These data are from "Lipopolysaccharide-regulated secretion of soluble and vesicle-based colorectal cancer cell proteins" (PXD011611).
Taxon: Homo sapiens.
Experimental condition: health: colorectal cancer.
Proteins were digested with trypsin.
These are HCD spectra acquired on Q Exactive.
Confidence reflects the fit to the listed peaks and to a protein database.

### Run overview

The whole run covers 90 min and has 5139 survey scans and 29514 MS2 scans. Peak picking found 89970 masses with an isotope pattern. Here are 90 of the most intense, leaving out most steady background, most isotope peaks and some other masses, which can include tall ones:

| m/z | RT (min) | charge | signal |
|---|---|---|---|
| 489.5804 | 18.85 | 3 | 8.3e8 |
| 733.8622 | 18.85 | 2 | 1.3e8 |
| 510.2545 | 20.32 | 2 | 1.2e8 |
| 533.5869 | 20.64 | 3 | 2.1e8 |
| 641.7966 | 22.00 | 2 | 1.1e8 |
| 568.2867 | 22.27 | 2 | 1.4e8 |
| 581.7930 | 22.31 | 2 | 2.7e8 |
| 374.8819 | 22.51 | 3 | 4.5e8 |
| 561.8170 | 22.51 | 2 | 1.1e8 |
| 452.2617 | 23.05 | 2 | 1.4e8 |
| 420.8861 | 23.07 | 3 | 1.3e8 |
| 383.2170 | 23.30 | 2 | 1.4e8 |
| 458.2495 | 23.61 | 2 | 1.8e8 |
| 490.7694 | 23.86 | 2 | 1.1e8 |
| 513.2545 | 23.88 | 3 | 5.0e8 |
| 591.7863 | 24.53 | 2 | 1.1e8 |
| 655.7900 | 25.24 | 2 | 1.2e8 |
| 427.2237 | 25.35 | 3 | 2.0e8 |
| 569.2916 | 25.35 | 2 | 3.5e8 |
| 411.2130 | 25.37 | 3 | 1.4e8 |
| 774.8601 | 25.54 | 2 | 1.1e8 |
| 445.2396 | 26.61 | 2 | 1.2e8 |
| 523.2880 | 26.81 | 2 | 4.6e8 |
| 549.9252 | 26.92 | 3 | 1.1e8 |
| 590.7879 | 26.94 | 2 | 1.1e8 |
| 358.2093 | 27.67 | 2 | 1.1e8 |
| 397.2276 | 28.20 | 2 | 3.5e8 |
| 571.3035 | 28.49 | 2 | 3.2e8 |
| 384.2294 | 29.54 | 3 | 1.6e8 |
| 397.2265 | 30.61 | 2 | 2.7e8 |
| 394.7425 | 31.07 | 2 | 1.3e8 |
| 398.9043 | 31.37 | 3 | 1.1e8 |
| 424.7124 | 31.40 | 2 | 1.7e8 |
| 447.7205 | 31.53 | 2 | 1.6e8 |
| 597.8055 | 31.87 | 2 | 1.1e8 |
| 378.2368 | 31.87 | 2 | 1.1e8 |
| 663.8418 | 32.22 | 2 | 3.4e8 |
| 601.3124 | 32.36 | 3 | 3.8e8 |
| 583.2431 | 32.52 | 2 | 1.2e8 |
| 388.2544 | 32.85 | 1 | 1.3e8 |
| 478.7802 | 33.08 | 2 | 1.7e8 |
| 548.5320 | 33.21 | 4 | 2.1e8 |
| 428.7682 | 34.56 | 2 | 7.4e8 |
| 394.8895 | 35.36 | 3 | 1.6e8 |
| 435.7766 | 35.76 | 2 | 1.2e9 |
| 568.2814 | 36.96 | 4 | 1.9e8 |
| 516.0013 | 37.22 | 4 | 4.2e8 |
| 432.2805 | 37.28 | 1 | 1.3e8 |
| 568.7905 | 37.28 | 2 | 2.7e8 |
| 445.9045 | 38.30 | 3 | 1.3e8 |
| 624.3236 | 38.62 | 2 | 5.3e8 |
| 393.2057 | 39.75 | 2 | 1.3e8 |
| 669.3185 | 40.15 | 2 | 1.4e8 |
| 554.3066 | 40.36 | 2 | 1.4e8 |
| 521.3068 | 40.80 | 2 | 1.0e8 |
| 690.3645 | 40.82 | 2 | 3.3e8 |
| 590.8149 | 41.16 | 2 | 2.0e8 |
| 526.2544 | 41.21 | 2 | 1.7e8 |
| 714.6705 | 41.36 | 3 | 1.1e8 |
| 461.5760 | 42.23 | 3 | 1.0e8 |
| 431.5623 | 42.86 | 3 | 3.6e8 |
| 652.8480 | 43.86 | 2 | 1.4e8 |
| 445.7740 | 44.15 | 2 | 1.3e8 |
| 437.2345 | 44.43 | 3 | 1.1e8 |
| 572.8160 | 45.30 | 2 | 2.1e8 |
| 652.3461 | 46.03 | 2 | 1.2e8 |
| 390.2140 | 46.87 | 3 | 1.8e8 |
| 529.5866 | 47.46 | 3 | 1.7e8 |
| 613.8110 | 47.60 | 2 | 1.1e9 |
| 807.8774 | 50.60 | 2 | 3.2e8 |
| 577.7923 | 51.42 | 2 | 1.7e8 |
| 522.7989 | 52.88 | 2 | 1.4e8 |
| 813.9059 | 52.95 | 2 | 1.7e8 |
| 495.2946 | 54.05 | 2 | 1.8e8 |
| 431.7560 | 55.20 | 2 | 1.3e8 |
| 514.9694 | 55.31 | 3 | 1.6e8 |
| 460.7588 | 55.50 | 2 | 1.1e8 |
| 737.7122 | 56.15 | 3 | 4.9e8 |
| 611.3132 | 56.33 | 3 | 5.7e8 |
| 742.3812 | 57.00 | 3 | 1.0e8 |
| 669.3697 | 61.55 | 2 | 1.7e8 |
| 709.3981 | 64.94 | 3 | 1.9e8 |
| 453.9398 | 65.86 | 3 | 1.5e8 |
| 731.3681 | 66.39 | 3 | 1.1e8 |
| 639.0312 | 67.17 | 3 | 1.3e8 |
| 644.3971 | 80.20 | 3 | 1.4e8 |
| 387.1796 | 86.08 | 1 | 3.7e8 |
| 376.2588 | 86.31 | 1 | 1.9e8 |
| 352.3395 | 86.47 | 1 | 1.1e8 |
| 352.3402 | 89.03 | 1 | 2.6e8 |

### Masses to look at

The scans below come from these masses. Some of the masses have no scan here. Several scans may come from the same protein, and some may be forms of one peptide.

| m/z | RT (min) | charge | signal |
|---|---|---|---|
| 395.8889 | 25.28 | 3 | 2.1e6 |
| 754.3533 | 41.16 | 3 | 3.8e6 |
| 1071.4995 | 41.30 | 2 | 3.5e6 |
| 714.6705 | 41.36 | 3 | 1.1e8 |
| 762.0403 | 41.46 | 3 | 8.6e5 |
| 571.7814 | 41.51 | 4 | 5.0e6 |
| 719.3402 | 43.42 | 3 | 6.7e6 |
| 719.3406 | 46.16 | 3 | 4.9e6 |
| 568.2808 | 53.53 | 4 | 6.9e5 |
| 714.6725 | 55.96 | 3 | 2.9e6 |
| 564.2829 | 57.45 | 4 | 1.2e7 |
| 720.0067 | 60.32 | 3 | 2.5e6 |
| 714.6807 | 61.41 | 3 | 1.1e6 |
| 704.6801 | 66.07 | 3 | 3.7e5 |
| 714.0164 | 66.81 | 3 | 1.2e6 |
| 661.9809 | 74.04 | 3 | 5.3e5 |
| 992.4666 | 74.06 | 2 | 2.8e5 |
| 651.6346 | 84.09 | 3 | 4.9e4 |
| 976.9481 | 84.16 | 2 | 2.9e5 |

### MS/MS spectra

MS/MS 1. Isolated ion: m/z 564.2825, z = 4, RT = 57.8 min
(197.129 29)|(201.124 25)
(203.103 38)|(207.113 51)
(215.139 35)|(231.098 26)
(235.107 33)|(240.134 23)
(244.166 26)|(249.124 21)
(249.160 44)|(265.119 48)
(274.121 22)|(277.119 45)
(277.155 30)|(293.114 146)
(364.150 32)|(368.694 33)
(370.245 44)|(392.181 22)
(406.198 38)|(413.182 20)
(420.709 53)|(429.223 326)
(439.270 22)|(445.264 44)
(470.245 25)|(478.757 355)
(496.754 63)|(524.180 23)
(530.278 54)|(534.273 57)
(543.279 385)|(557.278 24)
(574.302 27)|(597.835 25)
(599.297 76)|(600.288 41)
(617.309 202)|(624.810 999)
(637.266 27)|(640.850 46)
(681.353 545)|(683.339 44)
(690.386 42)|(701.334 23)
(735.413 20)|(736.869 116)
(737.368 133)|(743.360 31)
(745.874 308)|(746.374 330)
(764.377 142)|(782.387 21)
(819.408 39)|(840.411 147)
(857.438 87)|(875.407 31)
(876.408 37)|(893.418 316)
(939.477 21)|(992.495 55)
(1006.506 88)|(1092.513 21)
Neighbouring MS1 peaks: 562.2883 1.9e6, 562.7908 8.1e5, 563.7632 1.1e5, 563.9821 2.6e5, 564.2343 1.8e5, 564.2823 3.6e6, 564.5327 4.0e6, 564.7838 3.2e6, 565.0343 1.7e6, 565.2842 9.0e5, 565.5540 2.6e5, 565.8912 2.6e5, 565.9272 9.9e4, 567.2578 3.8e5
Peptide: KQLC[Carbamidomethyl]SFEIYEVPWENRR
How sure: 0.99
Fragment annotation:
y3 445.264
y4 574.302
y6 857.438
y6(2+) 429.223
y7(2+) 478.757
y8(2+) 543.279
y9(2+) 624.810
y10(2+) 681.353
y11(2+) 745.874
y12(2+) 819.408
b3 370.245
b4 530.278
b5 617.309
b6 764.377
b7 893.418
b8 1006.506
y4-NH3 557.278
y5-NH3 743.360
y6-NH3 840.411
y6-NH3(2+) 420.709
y7-NH3 939.477
y7-NH3(2+) 470.245
y8-H2O(2+) 534.273
y11-H2O(2+) 736.869
b2-NH3 240.134
b5-H2O 599.297
b5-NH3 600.288
b7-H2O 875.407
internal-VP 197.129
internal-SF-CO 207.113
internal-SF 235.107
internal-FE-CO 249.124
internal-IY-CO 249.160
internal-YE-CO 265.119
internal-LC[Carbamidomethyl] 274.121
internal-FE 277.119
internal-IY 277.155
internal-YE 293.114
internal-SFE 364.150
internal-YEV 392.181
internal-EIY 406.198
internal-PWE 413.182
internal-C[Carbamidomethyl]SFE 524.180
y11-H2O(2+)+i 737.368
y11(2+)+i 746.374

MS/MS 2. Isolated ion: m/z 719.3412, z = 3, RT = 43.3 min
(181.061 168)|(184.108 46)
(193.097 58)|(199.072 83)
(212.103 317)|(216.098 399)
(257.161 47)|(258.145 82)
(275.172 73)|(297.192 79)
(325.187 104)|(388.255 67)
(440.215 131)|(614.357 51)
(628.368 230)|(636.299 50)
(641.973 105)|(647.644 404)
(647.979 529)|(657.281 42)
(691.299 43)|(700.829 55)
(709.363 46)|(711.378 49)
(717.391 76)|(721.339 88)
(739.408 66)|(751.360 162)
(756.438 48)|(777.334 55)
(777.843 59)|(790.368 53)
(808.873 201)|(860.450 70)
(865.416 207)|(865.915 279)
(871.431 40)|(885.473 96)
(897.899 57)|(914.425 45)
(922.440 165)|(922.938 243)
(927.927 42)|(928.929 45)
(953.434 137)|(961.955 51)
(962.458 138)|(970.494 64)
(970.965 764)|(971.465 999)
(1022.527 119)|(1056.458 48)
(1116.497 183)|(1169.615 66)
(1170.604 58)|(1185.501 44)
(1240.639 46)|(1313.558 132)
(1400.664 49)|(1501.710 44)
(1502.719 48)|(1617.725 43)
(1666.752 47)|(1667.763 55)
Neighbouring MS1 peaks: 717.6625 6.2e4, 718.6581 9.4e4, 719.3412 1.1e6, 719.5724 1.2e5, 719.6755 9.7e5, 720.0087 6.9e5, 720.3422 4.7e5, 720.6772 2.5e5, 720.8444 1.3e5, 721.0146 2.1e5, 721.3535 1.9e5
Peptide: SQPNLDTC[Carbamidomethyl]AFHEQPE[Methyl]LQK
How sure: 0.85
Fragment annotation:
y2 275.172
y3 388.255
y5 628.368
y7 885.473
y8 1022.527
y10 1240.639
y11 1400.664
y11(2+) 700.829
y12 1501.710
y12(2+) 751.360
y13(2+) 808.873
y14(2+) 865.416
y15(2+) 922.440
y16(2+) 970.965
y16(3+) 647.644
b2 216.098
y2-H2O 257.161
y2-NH3 258.145
y16-H2O(2+) 961.955
y16-NH3(2+) 962.458
b2-NH3 199.072
internal-PNL 325.187
internal-PNLD 440.215
y16(3+)+i 647.979
y14(2+)+i 865.915
y15(2+)+i 922.938
y16(2+)+i 971.465
y12+i 1502.719

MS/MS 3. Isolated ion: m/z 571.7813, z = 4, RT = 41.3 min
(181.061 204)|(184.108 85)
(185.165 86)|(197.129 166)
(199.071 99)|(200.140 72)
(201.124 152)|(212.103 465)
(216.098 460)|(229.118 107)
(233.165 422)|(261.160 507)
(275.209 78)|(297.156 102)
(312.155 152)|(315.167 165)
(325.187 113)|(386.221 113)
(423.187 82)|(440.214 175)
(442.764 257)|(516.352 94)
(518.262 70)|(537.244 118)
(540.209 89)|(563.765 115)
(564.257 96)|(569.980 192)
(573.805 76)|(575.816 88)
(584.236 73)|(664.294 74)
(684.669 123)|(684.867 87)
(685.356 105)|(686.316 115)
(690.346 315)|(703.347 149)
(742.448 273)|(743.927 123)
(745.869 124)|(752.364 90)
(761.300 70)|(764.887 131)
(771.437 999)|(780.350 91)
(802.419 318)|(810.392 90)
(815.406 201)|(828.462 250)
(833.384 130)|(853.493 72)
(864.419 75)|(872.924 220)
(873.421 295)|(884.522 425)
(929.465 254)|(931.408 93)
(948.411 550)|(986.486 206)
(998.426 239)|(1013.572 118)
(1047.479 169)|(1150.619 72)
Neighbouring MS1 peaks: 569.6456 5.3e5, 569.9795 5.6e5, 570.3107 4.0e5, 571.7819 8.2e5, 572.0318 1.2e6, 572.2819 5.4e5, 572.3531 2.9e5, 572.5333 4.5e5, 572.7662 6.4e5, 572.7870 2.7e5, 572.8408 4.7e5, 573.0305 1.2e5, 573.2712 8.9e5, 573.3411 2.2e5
Peptide: SQPNLDTC[Carbamidomethyl]AFHE[Methyl]QPELQKK
How sure: 0.50
Other possibilities: SQPNLDTC[Carbamidomethyl]AFHEQPE[Methyl]LQKK (prob. 0.20)
Fragment annotation (top candidate):
y2 275.209
y4 516.352
y6 742.448
y8 1013.572
y9 1150.619
y9(2+) 575.816
y11(2+) 684.867
y12(2+) 764.887
y13(2+) 815.406
y14(2+) 872.924
y15(2+) 929.465
y16(2+) 986.486
y17(3+) 690.346
b2 216.098
y14-NH3(2+) 864.419
b2-NH3 199.071
internal-PNL 325.187
internal-PNLD 440.214
y14(2+)+i 873.421

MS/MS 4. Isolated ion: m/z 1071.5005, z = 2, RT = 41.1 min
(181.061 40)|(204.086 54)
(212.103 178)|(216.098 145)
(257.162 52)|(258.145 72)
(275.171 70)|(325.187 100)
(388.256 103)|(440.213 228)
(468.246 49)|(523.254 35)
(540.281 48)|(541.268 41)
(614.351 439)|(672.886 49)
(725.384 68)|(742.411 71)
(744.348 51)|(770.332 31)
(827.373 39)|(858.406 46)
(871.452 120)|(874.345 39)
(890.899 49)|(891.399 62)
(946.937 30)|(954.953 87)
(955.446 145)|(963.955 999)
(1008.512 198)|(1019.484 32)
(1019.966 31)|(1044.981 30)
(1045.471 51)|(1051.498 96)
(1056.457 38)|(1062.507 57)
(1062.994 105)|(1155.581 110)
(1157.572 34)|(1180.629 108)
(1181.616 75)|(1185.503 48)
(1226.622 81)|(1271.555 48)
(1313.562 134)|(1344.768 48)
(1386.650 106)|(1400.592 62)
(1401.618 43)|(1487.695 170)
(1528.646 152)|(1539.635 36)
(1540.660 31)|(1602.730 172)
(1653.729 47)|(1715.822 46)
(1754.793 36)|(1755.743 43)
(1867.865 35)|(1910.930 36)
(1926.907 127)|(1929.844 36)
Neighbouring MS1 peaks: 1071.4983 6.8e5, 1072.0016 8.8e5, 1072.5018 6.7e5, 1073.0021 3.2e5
Relative to scan 2, the neutral mass is about 14.02 Da lighter. Recurring here: scan 2's b2, y2 and y3. Shifted by that mass: that scan's y5 to 614.351, y7 to 871.452, y8 to 1008.512, y10 to 1226.622, y11 to 1386.650.
Peptide: SQPNLDTC[Carbamidomethyl]AFHEQPELQK
How sure: 0.99
Fragment annotation:
y2 275.171
y3 388.256
y5 614.351
y6 742.411
y7 871.452
y8 1008.512
y9 1155.581
y10 1226.622
y11 1386.650
y12 1487.695
y12(2+) 744.348
y13 1602.730
y14 1715.822
y14(2+) 858.406
y16 1926.907
y16(2+) 963.955
b2 216.098
b5 540.281
b11 1271.555
b12 1400.592
b13 1528.646
y2-H2O 257.162
y2-NH3 258.145
y6-NH3 725.384
y16-H2O(2+) 954.953
y16-NH3(2+) 955.446
b5-NH3 523.254
parent-NH3(2+) 1062.994
internal-PN 212.103
internal-PNL 325.187
internal-PNLD 440.213
internal-QPEL 468.246

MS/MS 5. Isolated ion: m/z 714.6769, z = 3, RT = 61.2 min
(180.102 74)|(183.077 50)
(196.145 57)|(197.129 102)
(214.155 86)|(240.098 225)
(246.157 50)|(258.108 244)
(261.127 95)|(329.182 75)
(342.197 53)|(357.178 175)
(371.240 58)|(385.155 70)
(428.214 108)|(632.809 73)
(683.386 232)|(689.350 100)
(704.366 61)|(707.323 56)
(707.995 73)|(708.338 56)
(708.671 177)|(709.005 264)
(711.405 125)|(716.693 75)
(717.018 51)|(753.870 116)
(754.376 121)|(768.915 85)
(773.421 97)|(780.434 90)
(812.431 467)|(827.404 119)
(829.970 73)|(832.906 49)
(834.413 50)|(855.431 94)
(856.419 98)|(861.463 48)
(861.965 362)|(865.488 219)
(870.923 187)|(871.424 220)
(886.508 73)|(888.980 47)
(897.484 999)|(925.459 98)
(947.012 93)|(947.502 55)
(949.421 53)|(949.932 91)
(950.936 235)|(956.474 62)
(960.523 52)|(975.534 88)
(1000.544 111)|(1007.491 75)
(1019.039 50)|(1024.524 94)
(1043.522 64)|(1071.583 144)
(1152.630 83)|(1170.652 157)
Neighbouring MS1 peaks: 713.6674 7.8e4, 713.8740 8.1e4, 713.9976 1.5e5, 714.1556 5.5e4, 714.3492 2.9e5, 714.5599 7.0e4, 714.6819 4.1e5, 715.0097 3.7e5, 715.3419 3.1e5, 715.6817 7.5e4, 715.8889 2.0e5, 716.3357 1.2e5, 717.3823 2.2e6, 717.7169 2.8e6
Peptide: QLC[Carbamidomethyl]SFEIYEVPW[Oxidation]ENRR
How sure: 0.35
Fragment annotation:
y9(2+) 632.809
y10(2+) 689.350
y11(2+) 753.870
y12(2+) 827.404
y13(2+) 870.923
y14(2+) 950.936
y6-H2O 855.431
y6-H2O(2+) 428.214
b3-NH3 385.155
a2 214.155
parent-H2O(3+) 708.671
parent-NH3(3+) 709.005
y11(2+)+i 754.376
y13(2+)+i 871.424

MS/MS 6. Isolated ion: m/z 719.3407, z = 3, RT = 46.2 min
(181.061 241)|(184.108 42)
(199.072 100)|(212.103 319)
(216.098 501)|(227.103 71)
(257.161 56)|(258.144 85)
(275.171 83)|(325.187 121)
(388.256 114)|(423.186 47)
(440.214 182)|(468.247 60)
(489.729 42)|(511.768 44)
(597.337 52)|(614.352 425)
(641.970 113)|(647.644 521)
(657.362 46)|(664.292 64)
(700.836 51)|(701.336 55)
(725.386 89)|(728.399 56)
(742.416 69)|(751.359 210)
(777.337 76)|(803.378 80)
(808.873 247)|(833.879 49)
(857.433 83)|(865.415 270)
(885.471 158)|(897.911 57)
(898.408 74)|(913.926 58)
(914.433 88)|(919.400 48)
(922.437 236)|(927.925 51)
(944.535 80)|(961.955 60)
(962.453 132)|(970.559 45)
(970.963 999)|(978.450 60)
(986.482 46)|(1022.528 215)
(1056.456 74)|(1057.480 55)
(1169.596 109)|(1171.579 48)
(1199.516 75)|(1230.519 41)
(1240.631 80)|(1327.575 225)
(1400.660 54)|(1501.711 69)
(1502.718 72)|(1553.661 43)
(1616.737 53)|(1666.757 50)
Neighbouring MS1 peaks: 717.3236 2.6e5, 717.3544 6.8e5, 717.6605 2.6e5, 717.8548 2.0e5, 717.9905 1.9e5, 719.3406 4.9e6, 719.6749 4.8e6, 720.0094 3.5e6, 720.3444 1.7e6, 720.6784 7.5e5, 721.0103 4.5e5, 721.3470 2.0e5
The same precursor as scan 2, but 3 min later. A modification may sit on another residue here, which would move the fragments between the two sites. Shared peaks include scan 2's y11(2+), y12, y12(2+), y13(2+), y14(2+), y15(2+), y16(2+) and y16(3+).
Peptide: SQPNLDTC[Carbamidomethyl]AFHE[Methyl]QPELQK
How sure: 0.90
Fragment annotation:
y2 275.171
y3 388.256
y5 614.352
y6 742.416
y7 885.471
y8 1022.528
y8(2+) 511.768
y9 1169.596
y10 1240.631
y11 1400.660
y11(2+) 700.836
y12 1501.711
y12(2+) 751.359
y13 1616.737
y13(2+) 808.873
y14(2+) 865.415
y15(2+) 922.437
y16(2+) 970.963
y16(3+) 647.644
b2 216.098
y2-H2O 257.161
y2-NH3 258.144
y6-NH3 725.386
y15-NH3(2+) 913.926
y16-H2O(2+) 961.955
y16-NH3(2+) 962.453
b2-NH3 199.072
internal-PN-CO 184.108
internal-PN 212.103
internal-PE 227.103
internal-PNL 325.187
internal-PNLD 440.214
internal-QPEL 468.247
y11(2+)+i 701.336
y15-NH3(2+)+i 914.433
y12+i 1502.718

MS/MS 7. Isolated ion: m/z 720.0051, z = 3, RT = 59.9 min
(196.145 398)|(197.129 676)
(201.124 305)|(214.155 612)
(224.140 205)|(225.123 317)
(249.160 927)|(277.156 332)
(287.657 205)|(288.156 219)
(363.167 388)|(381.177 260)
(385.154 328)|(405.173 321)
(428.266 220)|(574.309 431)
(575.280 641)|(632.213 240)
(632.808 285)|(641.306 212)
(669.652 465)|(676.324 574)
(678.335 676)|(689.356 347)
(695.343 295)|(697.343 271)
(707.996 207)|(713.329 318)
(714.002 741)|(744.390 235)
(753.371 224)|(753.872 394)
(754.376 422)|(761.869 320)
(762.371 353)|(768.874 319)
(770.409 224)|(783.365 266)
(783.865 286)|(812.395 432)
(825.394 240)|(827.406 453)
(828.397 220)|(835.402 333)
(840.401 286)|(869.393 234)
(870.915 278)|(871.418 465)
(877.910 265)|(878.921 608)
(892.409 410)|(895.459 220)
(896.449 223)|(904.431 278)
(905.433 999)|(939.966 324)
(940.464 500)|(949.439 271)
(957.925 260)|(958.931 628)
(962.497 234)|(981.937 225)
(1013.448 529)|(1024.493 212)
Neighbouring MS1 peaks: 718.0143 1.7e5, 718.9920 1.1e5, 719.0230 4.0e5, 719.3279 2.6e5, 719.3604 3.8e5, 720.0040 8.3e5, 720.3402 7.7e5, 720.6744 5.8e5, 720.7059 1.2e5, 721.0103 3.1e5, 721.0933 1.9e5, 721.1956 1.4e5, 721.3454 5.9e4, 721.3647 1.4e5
Peptide: QLC[Carbamidomethyl]SFEIYEVPW[Dioxidation]ENRR
How sure: 0.30
Fragment annotation:
y4 574.309
y4(2+) 287.657
y10(2+) 697.343
y11(2+) 761.869
y12(2+) 835.402
y13(2+) 878.921
y14(2+) 958.931
y6-H2O 871.418
b2-H2O 224.140
b2-NH3 225.123
b3-NH3 385.154
a2 214.155
parent-H2O(3+) 714.002
y11(2+)+i 762.371

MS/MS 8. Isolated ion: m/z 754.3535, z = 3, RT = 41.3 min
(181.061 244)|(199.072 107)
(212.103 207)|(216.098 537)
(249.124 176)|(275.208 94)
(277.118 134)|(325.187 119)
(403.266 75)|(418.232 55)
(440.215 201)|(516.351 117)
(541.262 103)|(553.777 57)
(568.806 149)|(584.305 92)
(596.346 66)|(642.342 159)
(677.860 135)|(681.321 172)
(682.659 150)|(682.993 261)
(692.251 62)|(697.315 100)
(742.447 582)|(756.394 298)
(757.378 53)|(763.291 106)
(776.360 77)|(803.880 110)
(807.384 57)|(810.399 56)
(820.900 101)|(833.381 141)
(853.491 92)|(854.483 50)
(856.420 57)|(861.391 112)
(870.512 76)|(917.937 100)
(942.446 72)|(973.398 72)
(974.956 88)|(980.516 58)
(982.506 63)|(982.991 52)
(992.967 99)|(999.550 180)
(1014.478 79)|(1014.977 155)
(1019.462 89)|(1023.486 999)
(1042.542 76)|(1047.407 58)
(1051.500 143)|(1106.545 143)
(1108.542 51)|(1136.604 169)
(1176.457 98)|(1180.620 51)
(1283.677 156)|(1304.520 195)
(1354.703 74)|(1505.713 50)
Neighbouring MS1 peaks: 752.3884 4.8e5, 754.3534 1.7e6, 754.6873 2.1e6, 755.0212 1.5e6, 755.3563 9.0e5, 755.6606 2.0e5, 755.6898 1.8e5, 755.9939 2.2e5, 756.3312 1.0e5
Compared with scan 4, this peptide measures about 119.05 Da heavier. The peaks in common include scan 4's b2. Shifted by that mass, divided by the ion's charge: scan 4's y11 to 1505.713 (y12 here), y12(2+) to 803.880 (y13(2+) here), y14(2+) to 917.937 (y15(2+) here), y16(2+) to 1023.486 (y17(2+) here).
Peptide: SQPNLDTC[Trioxidation]AFHEQPELQKK
How sure: 0.90
Fragment annotation:
y2 275.208
y3 403.266
y4 516.351
y6 742.447
y7 870.512
y8 999.550
y9 1136.604
y9(2+) 568.806
y10 1283.677
y10(2+) 642.342
y11 1354.703
y11(2+) 677.860
y12 1505.713
y13(2+) 803.880
y14(2+) 861.391
y15(2+) 917.937
y16(2+) 974.956
y17(2+) 1023.486
y17(3+) 682.659
b2 216.098
y17-H2O(2+) 1014.478
y17-NH3(2+) 1014.977
b2-NH3 199.072
internal-PN 212.103
internal-PNL 325.187
internal-PNLD 440.215
internal-PNLDT 541.262
y17(3+)+i 682.993

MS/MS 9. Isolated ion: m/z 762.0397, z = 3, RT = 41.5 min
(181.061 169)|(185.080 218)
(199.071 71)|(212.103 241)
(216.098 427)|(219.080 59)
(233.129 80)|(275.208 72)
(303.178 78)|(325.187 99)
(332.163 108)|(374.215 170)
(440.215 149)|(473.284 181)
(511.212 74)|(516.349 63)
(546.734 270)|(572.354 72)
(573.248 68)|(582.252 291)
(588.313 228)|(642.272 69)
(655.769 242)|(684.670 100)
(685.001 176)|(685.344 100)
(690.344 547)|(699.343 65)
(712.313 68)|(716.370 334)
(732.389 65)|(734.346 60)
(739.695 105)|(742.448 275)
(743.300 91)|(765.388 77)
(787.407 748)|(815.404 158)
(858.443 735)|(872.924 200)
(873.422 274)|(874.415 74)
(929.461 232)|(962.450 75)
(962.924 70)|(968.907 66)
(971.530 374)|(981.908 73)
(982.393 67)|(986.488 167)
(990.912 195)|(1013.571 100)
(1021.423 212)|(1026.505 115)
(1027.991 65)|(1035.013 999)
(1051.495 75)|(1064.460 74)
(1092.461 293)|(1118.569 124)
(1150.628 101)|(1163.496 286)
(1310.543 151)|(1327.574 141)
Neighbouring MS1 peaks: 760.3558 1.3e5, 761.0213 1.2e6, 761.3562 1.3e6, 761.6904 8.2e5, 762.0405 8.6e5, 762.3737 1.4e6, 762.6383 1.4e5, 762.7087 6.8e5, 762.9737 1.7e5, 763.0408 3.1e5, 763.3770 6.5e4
Relative to scan 2, the neutral mass is about 128.10 Da heavier. Shared peaks include scan 2's b2. Moved by the same mass, divided by the ion's charge: scan 2's y3 to 516.349 (y4 here), y7 to 1013.571 (y8 here), y8 to 1150.628 (y9 here), y12(2+) to 815.404 (y13(2+) here), y13(2+) to 872.924 (y14(2+) here).
Peptide: SQPNLDTC[Carbamidomethyl]AFHE[Methyl]QPELQKK
How sure: 0.85
Fragment annotation:
y2 275.208
y4 516.349
y6 742.448
y8 1013.571
y9 1150.628
y13(2+) 815.404
y14(2+) 872.924
y15(2+) 929.461
y16(2+) 986.488
y17(2+) 1035.013
y17(3+) 690.344
b2 216.098
y17-NH3(2+) 1026.505
b2-NH3 199.071
internal-PNL 325.187
internal-PNLD 440.215
y14(2+)+i 873.422

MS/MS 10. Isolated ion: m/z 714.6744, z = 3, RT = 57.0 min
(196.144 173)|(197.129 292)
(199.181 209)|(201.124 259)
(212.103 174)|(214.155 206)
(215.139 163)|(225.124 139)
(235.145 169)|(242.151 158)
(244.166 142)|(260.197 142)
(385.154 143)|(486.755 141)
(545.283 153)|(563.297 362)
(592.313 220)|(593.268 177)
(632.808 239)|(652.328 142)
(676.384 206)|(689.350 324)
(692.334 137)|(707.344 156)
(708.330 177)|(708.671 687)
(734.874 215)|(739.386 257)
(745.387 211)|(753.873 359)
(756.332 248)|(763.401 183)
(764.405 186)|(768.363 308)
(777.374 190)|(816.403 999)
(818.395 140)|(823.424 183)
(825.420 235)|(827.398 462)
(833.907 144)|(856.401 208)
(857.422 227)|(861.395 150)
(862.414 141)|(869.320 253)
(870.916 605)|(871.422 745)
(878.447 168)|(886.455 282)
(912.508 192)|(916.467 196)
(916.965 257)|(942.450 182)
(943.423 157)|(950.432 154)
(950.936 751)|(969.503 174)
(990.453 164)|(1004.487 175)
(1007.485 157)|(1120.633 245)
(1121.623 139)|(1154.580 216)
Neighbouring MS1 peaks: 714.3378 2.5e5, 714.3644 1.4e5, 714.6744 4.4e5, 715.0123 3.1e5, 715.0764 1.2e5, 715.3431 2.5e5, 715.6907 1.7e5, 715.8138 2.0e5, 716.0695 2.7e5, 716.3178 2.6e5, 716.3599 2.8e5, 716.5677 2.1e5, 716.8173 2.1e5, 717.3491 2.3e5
Peptide: QLC[Carbamidomethyl]SFEIYEVPW[Oxidation]ENRR
How sure: 0.70
Other possibilities: QLC[Carbamidomethyl]SFEIYEVP[Oxidation]WENRR (prob. 0.05)
Fragment annotation (top candidate):
y7(2+) 486.755
y9(2+) 632.808
y10(2+) 689.350
y11(2+) 753.873
y12(2+) 827.398
y13(2+) 870.916
y14(2+) 950.936
y15(2+) 1007.485
b2 242.151
y6-NH3 856.401
y12-H2O(2+) 818.395
y13-NH3(2+) 862.414
b2-NH3 225.124
b3-NH3 385.154
a2 214.155
parent-H2O(3+) 708.671
y13(2+)+i 871.422

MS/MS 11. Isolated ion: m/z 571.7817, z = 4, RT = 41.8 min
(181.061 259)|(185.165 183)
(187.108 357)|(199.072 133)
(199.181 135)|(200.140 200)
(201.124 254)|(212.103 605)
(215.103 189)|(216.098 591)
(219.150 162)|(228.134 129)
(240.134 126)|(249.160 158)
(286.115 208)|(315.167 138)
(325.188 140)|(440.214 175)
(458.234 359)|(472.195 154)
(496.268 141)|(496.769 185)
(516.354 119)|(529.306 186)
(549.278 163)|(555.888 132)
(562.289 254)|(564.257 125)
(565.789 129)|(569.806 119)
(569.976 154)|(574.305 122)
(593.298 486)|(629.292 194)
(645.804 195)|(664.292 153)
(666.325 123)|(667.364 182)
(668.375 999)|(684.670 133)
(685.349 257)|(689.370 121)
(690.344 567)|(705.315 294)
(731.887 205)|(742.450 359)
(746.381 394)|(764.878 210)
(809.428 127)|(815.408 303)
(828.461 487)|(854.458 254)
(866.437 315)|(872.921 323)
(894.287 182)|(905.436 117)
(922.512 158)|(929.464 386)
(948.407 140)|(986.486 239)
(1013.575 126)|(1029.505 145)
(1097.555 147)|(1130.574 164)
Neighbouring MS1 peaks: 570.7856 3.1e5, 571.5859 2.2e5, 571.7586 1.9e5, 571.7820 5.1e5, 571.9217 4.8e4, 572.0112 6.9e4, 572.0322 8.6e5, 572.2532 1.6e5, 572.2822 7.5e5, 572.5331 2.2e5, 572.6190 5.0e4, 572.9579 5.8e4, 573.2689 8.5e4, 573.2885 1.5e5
Same neutral mass as scan 9, at another charge and at about the same time. Shared peaks include scan 9's y4, y6, y8, y13(2+), y14(2+), y15(2+), y16(2+) and y17(3+).
Peptide: SQPNLDTC[Carbamidomethyl]AFHE[Methyl]QPELQKK
How sure: 0.85
Fragment annotation:
y4 516.354
y6 742.450
y8 1013.575
y12(2+) 764.878
y13(2+) 815.408
y14(2+) 872.921
y15(2+) 929.464
y16(2+) 986.486
y17(3+) 690.344
b2 216.098
b2-NH3 199.072
internal-PNL 325.188
internal-PNLD 440.214

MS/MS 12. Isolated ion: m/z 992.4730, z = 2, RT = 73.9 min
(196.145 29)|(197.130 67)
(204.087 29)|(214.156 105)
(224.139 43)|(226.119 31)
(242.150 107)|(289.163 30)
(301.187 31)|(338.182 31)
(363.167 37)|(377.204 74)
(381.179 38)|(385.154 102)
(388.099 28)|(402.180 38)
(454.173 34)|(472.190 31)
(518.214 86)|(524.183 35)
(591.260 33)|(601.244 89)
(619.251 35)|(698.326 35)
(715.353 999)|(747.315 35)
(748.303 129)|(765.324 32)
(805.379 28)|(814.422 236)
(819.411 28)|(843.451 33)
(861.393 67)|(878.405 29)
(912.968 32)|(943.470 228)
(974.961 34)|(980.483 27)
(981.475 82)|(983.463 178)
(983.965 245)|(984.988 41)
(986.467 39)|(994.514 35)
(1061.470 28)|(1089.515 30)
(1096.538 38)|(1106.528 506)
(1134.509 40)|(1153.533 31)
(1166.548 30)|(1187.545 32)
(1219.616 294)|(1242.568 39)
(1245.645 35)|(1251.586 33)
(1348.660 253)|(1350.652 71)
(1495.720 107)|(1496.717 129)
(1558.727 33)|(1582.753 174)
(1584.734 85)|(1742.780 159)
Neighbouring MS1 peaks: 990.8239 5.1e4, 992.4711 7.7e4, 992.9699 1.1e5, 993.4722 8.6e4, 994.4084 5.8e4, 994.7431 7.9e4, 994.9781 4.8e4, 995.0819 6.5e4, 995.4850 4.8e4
Peptide: QLC[Carbamidomethyl]SFEIYEVPWE[Methyl]NR
How sure: 0.85
Fragment annotation:
y2 289.163
y5 715.353
y6 814.422
y7 943.470
y8 1106.528
y9 1219.616
y10 1348.660
y11 1495.720
y12 1582.753
y13 1742.780
b2 242.150
b3 402.180
b6 765.324
b7 878.405
y5-NH3 698.326
y8-NH3 1089.515
b2-H2O 224.139
b3-NH3 385.154
b4-NH3 472.190
b5-NH3 619.251
b6-H2O 747.315
b6-NH3 748.303
b7-NH3 861.393
b10-H2O 1251.586
a2 214.156
parent-H2O(2+) 983.463
parent-NH3(2+) 983.965
internal-VP 197.130
internal-C[Carbamidomethyl]SFE 524.183
y11+i 1496.717

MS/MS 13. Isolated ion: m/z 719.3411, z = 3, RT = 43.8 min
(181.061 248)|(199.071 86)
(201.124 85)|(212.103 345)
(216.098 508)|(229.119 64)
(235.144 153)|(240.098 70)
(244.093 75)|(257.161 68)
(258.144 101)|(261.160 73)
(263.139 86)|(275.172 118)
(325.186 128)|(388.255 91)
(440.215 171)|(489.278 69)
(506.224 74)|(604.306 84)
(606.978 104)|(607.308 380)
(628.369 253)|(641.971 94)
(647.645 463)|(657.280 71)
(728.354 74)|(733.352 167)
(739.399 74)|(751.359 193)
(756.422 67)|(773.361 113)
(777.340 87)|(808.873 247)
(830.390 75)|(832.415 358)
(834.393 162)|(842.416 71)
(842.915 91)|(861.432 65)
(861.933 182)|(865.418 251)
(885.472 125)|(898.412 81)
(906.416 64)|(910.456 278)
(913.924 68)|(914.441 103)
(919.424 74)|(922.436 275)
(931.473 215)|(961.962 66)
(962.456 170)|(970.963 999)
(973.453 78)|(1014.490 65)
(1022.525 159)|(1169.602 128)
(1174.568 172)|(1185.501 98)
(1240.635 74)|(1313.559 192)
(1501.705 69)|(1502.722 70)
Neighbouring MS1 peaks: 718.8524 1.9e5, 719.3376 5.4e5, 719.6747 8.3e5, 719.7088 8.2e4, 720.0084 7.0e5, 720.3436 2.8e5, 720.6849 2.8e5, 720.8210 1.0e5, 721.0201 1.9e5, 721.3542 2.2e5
Same precursor as scan 2. The peaks in common include that scan's y10, y12, y12(2+), y13(2+), y14(2+), y15(2+), y16(2+) and y16(3+).
Peptide: SQPNLDTC[Carbamidomethyl]AFHEQPE[Methyl]LQK
How sure: 0.90
Fragment annotation:
y2 275.172
y3 388.255
y5 628.369
y6 756.422
y7 885.472
y8 1022.525
y9 1169.602
y10 1240.635
y12 1501.705
y12(2+) 751.359
y13(2+) 808.873
y14(2+) 865.418
y15(2+) 922.436
y16(2+) 970.963
y16(3+) 647.645
b2 216.098
y2-H2O 257.161
y2-NH3 258.144
y6-NH3 739.399
y15-NH3(2+) 913.924
y16-H2O(2+) 961.962
y16-NH3(2+) 962.456
b2-NH3 199.071
internal-LD-CO 201.124
internal-PN 212.103
internal-LD 229.119
internal-PNL 325.186
internal-PNLD 440.215

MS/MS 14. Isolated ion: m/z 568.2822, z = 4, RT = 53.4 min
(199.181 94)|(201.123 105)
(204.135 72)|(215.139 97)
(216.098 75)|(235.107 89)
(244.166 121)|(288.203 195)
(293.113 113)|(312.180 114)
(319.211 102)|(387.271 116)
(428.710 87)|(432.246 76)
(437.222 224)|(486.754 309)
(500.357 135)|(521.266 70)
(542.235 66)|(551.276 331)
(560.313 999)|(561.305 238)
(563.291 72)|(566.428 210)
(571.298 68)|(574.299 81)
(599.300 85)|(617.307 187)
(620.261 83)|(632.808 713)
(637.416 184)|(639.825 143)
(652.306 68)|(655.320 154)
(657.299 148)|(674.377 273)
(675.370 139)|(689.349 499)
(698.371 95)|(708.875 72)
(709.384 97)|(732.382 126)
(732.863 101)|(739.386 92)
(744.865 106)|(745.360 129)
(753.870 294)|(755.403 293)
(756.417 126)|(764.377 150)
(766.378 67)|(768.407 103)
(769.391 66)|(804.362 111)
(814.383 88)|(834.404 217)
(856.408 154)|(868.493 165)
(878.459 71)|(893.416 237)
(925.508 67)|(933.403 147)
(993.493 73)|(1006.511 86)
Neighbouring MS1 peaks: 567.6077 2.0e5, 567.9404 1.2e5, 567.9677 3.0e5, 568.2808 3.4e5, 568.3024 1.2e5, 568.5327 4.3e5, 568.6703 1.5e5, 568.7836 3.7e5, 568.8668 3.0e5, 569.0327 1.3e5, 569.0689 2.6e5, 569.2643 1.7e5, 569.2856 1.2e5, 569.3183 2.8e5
Against scan 1, the neutral mass is about 16.00 Da heavier. The peaks in common include that scan's b5, b6, b7 and b8. Shifted by that mass, divided by the ion's charge: that scan's y6(2+) to 437.222, y7(2+) to 486.754, y8(2+) to 551.276, y9(2+) to 632.808, y10(2+) to 689.349.
Peptide: KQLC[Carbamidomethyl]SFEIYEVPW[Oxidation]ENRR
How sure: 0.70
Other possibilities: KQLC[Carbamidomethyl]SFEIYEVP[Oxidation]WENRR (prob. 0.05)
Fragment annotation (top candidate):
y6(2+) 437.222
y7(2+) 486.754
y8(2+) 551.276
y9(2+) 632.808
y10(2+) 689.349
y11(2+) 753.870
b5 617.307
b6 764.377
b7 893.416
b8 1006.511
y6-NH3 856.408
y6-NH3(2+) 428.710
y11-H2O(2+) 744.865
y11-NH3(2+) 745.360
b5-H2O 599.300

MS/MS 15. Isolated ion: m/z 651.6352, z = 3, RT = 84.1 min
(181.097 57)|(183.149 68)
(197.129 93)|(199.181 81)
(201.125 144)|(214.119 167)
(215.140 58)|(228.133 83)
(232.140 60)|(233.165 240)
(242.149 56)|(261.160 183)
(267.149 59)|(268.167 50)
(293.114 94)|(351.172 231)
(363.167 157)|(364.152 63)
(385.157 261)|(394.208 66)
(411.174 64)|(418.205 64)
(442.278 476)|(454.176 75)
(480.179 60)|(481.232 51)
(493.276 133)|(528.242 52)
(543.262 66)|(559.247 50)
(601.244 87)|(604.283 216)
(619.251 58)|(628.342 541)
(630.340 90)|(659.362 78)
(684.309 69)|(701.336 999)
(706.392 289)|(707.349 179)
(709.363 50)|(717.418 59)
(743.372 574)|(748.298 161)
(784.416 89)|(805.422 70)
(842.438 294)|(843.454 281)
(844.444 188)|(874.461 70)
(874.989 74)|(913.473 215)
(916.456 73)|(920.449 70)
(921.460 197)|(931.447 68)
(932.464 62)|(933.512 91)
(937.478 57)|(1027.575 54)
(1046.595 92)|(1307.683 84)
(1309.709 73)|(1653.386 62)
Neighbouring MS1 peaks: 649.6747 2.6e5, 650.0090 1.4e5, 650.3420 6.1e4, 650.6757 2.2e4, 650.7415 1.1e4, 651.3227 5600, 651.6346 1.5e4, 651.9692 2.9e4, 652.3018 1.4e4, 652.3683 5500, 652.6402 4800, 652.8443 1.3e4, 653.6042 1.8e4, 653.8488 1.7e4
Peptide: [Gln->pyro-Glu]-QLC[Carbamidomethyl]SFEIYEVPWENR
How sure: 0.90
Fragment annotation:
y3 418.205
y4 604.283
y5 701.336
y5(2+) 351.172
b3 385.157
b5 619.251
b6 748.298
y5-NH3 684.309
b4-H2O 454.176
b5-H2O 601.244
a2 197.129
internal-SFE 364.152

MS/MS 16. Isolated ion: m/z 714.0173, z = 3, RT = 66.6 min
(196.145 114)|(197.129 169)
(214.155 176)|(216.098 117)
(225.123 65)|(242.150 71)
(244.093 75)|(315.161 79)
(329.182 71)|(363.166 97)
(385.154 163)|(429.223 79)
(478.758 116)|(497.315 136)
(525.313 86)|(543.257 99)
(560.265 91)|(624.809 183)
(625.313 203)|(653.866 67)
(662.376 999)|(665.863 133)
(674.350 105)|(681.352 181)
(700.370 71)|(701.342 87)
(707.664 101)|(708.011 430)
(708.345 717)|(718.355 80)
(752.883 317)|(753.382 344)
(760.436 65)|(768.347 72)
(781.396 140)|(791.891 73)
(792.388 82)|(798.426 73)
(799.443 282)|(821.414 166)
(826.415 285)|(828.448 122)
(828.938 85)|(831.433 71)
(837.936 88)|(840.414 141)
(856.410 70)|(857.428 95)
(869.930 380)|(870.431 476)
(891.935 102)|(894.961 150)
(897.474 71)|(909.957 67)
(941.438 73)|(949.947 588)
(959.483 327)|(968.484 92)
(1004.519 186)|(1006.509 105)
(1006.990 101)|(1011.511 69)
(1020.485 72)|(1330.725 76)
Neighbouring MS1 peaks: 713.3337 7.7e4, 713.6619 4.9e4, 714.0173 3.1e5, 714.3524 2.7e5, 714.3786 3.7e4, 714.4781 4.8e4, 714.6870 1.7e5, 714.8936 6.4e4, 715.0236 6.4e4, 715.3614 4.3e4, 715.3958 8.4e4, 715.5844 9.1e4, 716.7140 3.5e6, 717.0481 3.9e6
Compared with scan 1, the neutral mass is about 114.07 Da lighter. Recurring here: that scan's y6(2+), y7(2+), y9(2+) and y10(2+).
Peptide: QLC[Carbamidomethyl]SFE[Methyl]IYEVPWENRR
How sure: 0.90
Fragment annotation:
y6(2+) 429.223
y7(2+) 478.758
y9(2+) 624.809
y10(2+) 681.352
y11(2+) 752.883
y12(2+) 826.415
y13(2+) 869.930
y14(2+) 949.947
b2 242.150
y6-NH3 840.414
y14-NH3(2+) 941.438
b2-NH3 225.123
b3-NH3 385.154
a2 214.155
parent-H2O(3+) 708.011
parent-NH3(3+) 708.345
y9(2+)+i 625.313
y11(2+)+i 753.382
y13(2+)+i 870.431

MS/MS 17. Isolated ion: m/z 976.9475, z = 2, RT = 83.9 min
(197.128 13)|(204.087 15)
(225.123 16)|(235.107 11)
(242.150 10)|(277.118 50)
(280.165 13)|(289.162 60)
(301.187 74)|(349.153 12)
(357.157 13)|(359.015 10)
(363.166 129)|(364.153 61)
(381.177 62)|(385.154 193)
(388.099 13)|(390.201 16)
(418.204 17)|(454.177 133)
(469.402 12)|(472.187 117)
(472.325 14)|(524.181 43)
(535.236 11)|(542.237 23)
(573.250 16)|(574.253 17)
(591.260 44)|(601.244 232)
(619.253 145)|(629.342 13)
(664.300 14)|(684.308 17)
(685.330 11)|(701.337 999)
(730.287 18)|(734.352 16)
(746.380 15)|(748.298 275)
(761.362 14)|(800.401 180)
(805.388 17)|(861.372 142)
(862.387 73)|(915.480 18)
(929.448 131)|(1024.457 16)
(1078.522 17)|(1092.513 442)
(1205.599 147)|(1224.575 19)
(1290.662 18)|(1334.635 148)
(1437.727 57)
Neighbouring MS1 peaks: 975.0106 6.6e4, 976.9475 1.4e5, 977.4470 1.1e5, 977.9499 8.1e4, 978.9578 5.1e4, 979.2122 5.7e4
The same neutral mass as scan 15, at another charge and at about the same time. Recurring here: that scan's b3, b5, b6, y3 and y5.
Peptide: [Gln->pyro-Glu]-QLC[Carbamidomethyl]SFEIYEVPWENR
How sure: 0.99
Fragment annotation:
y2 289.162
y3 418.204
y5 701.337
y6 800.401
y7 929.448
y8 1092.513
y9 1205.599
y10 1334.635
b2 225.123
b3 385.154
b4 472.187
b5 619.253
b6 748.298
b7 861.372
y5-NH3 684.308
b4-H2O 454.177
b5-H2O 601.244
b6-H2O 730.287
a2 197.128
a3 357.157
a5 591.260
internal-SF 235.107
internal-FE 277.118
internal-SFE 364.153
internal-FEI 390.201
internal-C[Carbamidomethyl]SFE 524.181
internal-EIYE 535.236

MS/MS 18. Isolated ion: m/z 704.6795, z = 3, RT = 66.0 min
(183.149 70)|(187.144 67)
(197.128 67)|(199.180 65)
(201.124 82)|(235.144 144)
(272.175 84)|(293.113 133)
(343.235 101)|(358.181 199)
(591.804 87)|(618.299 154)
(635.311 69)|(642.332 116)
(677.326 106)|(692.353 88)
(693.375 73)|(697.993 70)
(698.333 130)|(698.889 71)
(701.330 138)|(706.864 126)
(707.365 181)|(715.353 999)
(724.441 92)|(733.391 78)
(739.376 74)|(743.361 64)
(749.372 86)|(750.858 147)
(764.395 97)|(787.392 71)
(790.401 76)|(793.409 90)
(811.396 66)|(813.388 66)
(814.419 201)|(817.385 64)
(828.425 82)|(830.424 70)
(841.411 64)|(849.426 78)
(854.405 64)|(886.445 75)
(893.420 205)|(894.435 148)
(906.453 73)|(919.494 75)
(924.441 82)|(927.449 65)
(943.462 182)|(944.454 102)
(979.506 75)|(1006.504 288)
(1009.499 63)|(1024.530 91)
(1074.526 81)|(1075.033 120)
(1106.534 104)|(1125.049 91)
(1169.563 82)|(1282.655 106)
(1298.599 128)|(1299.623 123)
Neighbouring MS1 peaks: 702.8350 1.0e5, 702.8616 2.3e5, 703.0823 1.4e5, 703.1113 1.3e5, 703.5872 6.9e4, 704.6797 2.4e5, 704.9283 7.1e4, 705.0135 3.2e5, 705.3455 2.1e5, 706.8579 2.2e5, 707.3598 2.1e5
Peptide: KQLC[Carbamidomethyl]SFEIYEVPWE[Methyl]NR
How sure: 0.35
Fragment annotation:
y4 618.299
y5 715.353
y5(2+) 358.181
y6 814.419
y7 943.462
y8 1106.534
b7 893.420
b8 1006.504
b9 1169.563
b10 1298.599
y5-NH3 698.333

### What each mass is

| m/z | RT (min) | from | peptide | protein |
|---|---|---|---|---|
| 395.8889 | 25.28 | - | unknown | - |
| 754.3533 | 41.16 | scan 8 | SQPNLDTC[Trioxidation]AFHEQPELQKK | CST1 (or a close relative) |
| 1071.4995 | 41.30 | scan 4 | SQPNLDTC[Carbamidomethyl]AFHEQPELQK | CST1 (or a close relative) |
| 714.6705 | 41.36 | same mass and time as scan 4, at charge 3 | SQPNLDTC[Carbamidomethyl]AFHEQPELQK | CST1 (or a close relative) |
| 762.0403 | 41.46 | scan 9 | SQPNLDTC[Carbamidomethyl]AFHE[Methyl]QPELQKK | CST1 (or a close relative) |
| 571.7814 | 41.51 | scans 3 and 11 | SQPNLDTC[Carbamidomethyl]AFHE[Methyl]QPELQKK | CST1 (or a close relative) |
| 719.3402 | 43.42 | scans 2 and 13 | SQPNLDTC[Carbamidomethyl]AFHEQPE[Methyl]LQK | CST1 (or a close relative) |
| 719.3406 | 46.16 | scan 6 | SQPNLDTC[Carbamidomethyl]AFHE[Methyl]QPELQK | CST1 (or a close relative) |
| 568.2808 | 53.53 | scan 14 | KQLC[Carbamidomethyl]SFEIYEVPW[Oxidation]ENRR (uncertain) | CST1, if the peptide is right |
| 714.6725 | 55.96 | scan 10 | QLC[Carbamidomethyl]SFEIYEVPW[Oxidation]ENRR (uncertain) | CST1, if the peptide is right |
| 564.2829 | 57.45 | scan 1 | KQLC[Carbamidomethyl]SFEIYEVPWENRR | CST1 |
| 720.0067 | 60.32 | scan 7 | QLC[Carbamidomethyl]SFEIYEVPW[Dioxidation]ENRR (only a guess) | CST1, if the peptide is right |
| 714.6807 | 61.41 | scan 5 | QLC[Carbamidomethyl]SFEIYEVPW[Oxidation]ENRR (only a guess) | CST1, if the peptide is right |
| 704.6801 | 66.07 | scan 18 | KQLC[Carbamidomethyl]SFEIYEVPWE[Methyl]NR (only a guess) | CST1, if the peptide is right |
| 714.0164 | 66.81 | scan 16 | QLC[Carbamidomethyl]SFE[Methyl]IYEVPWENRR | CST1 |
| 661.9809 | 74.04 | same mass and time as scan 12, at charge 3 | QLC[Carbamidomethyl]SFEIYEVPWE[Methyl]NR | CST1 |
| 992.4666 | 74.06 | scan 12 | QLC[Carbamidomethyl]SFEIYEVPWE[Methyl]NR | CST1 |
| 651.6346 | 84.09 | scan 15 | [Gln->pyro-Glu]-QLC[Carbamidomethyl]SFEIYEVPWENR | CST1 |
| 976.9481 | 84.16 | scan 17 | [Gln->pyro-Glu]-QLC[Carbamidomethyl]SFEIYEVPWENR | CST1 |

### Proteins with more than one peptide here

- Scans 1, 2, 4, 6, 8, 9, 11, 12, 13, 15, 16 and 17: 5 peptides of Cystatin-SN (CST1, P01037). These scans cover residues 97-131 of its 141 residues. 2 of the peptides could also come from a close relative. Scans 3, 5, 7, 10, 14 and 18 may belong here too.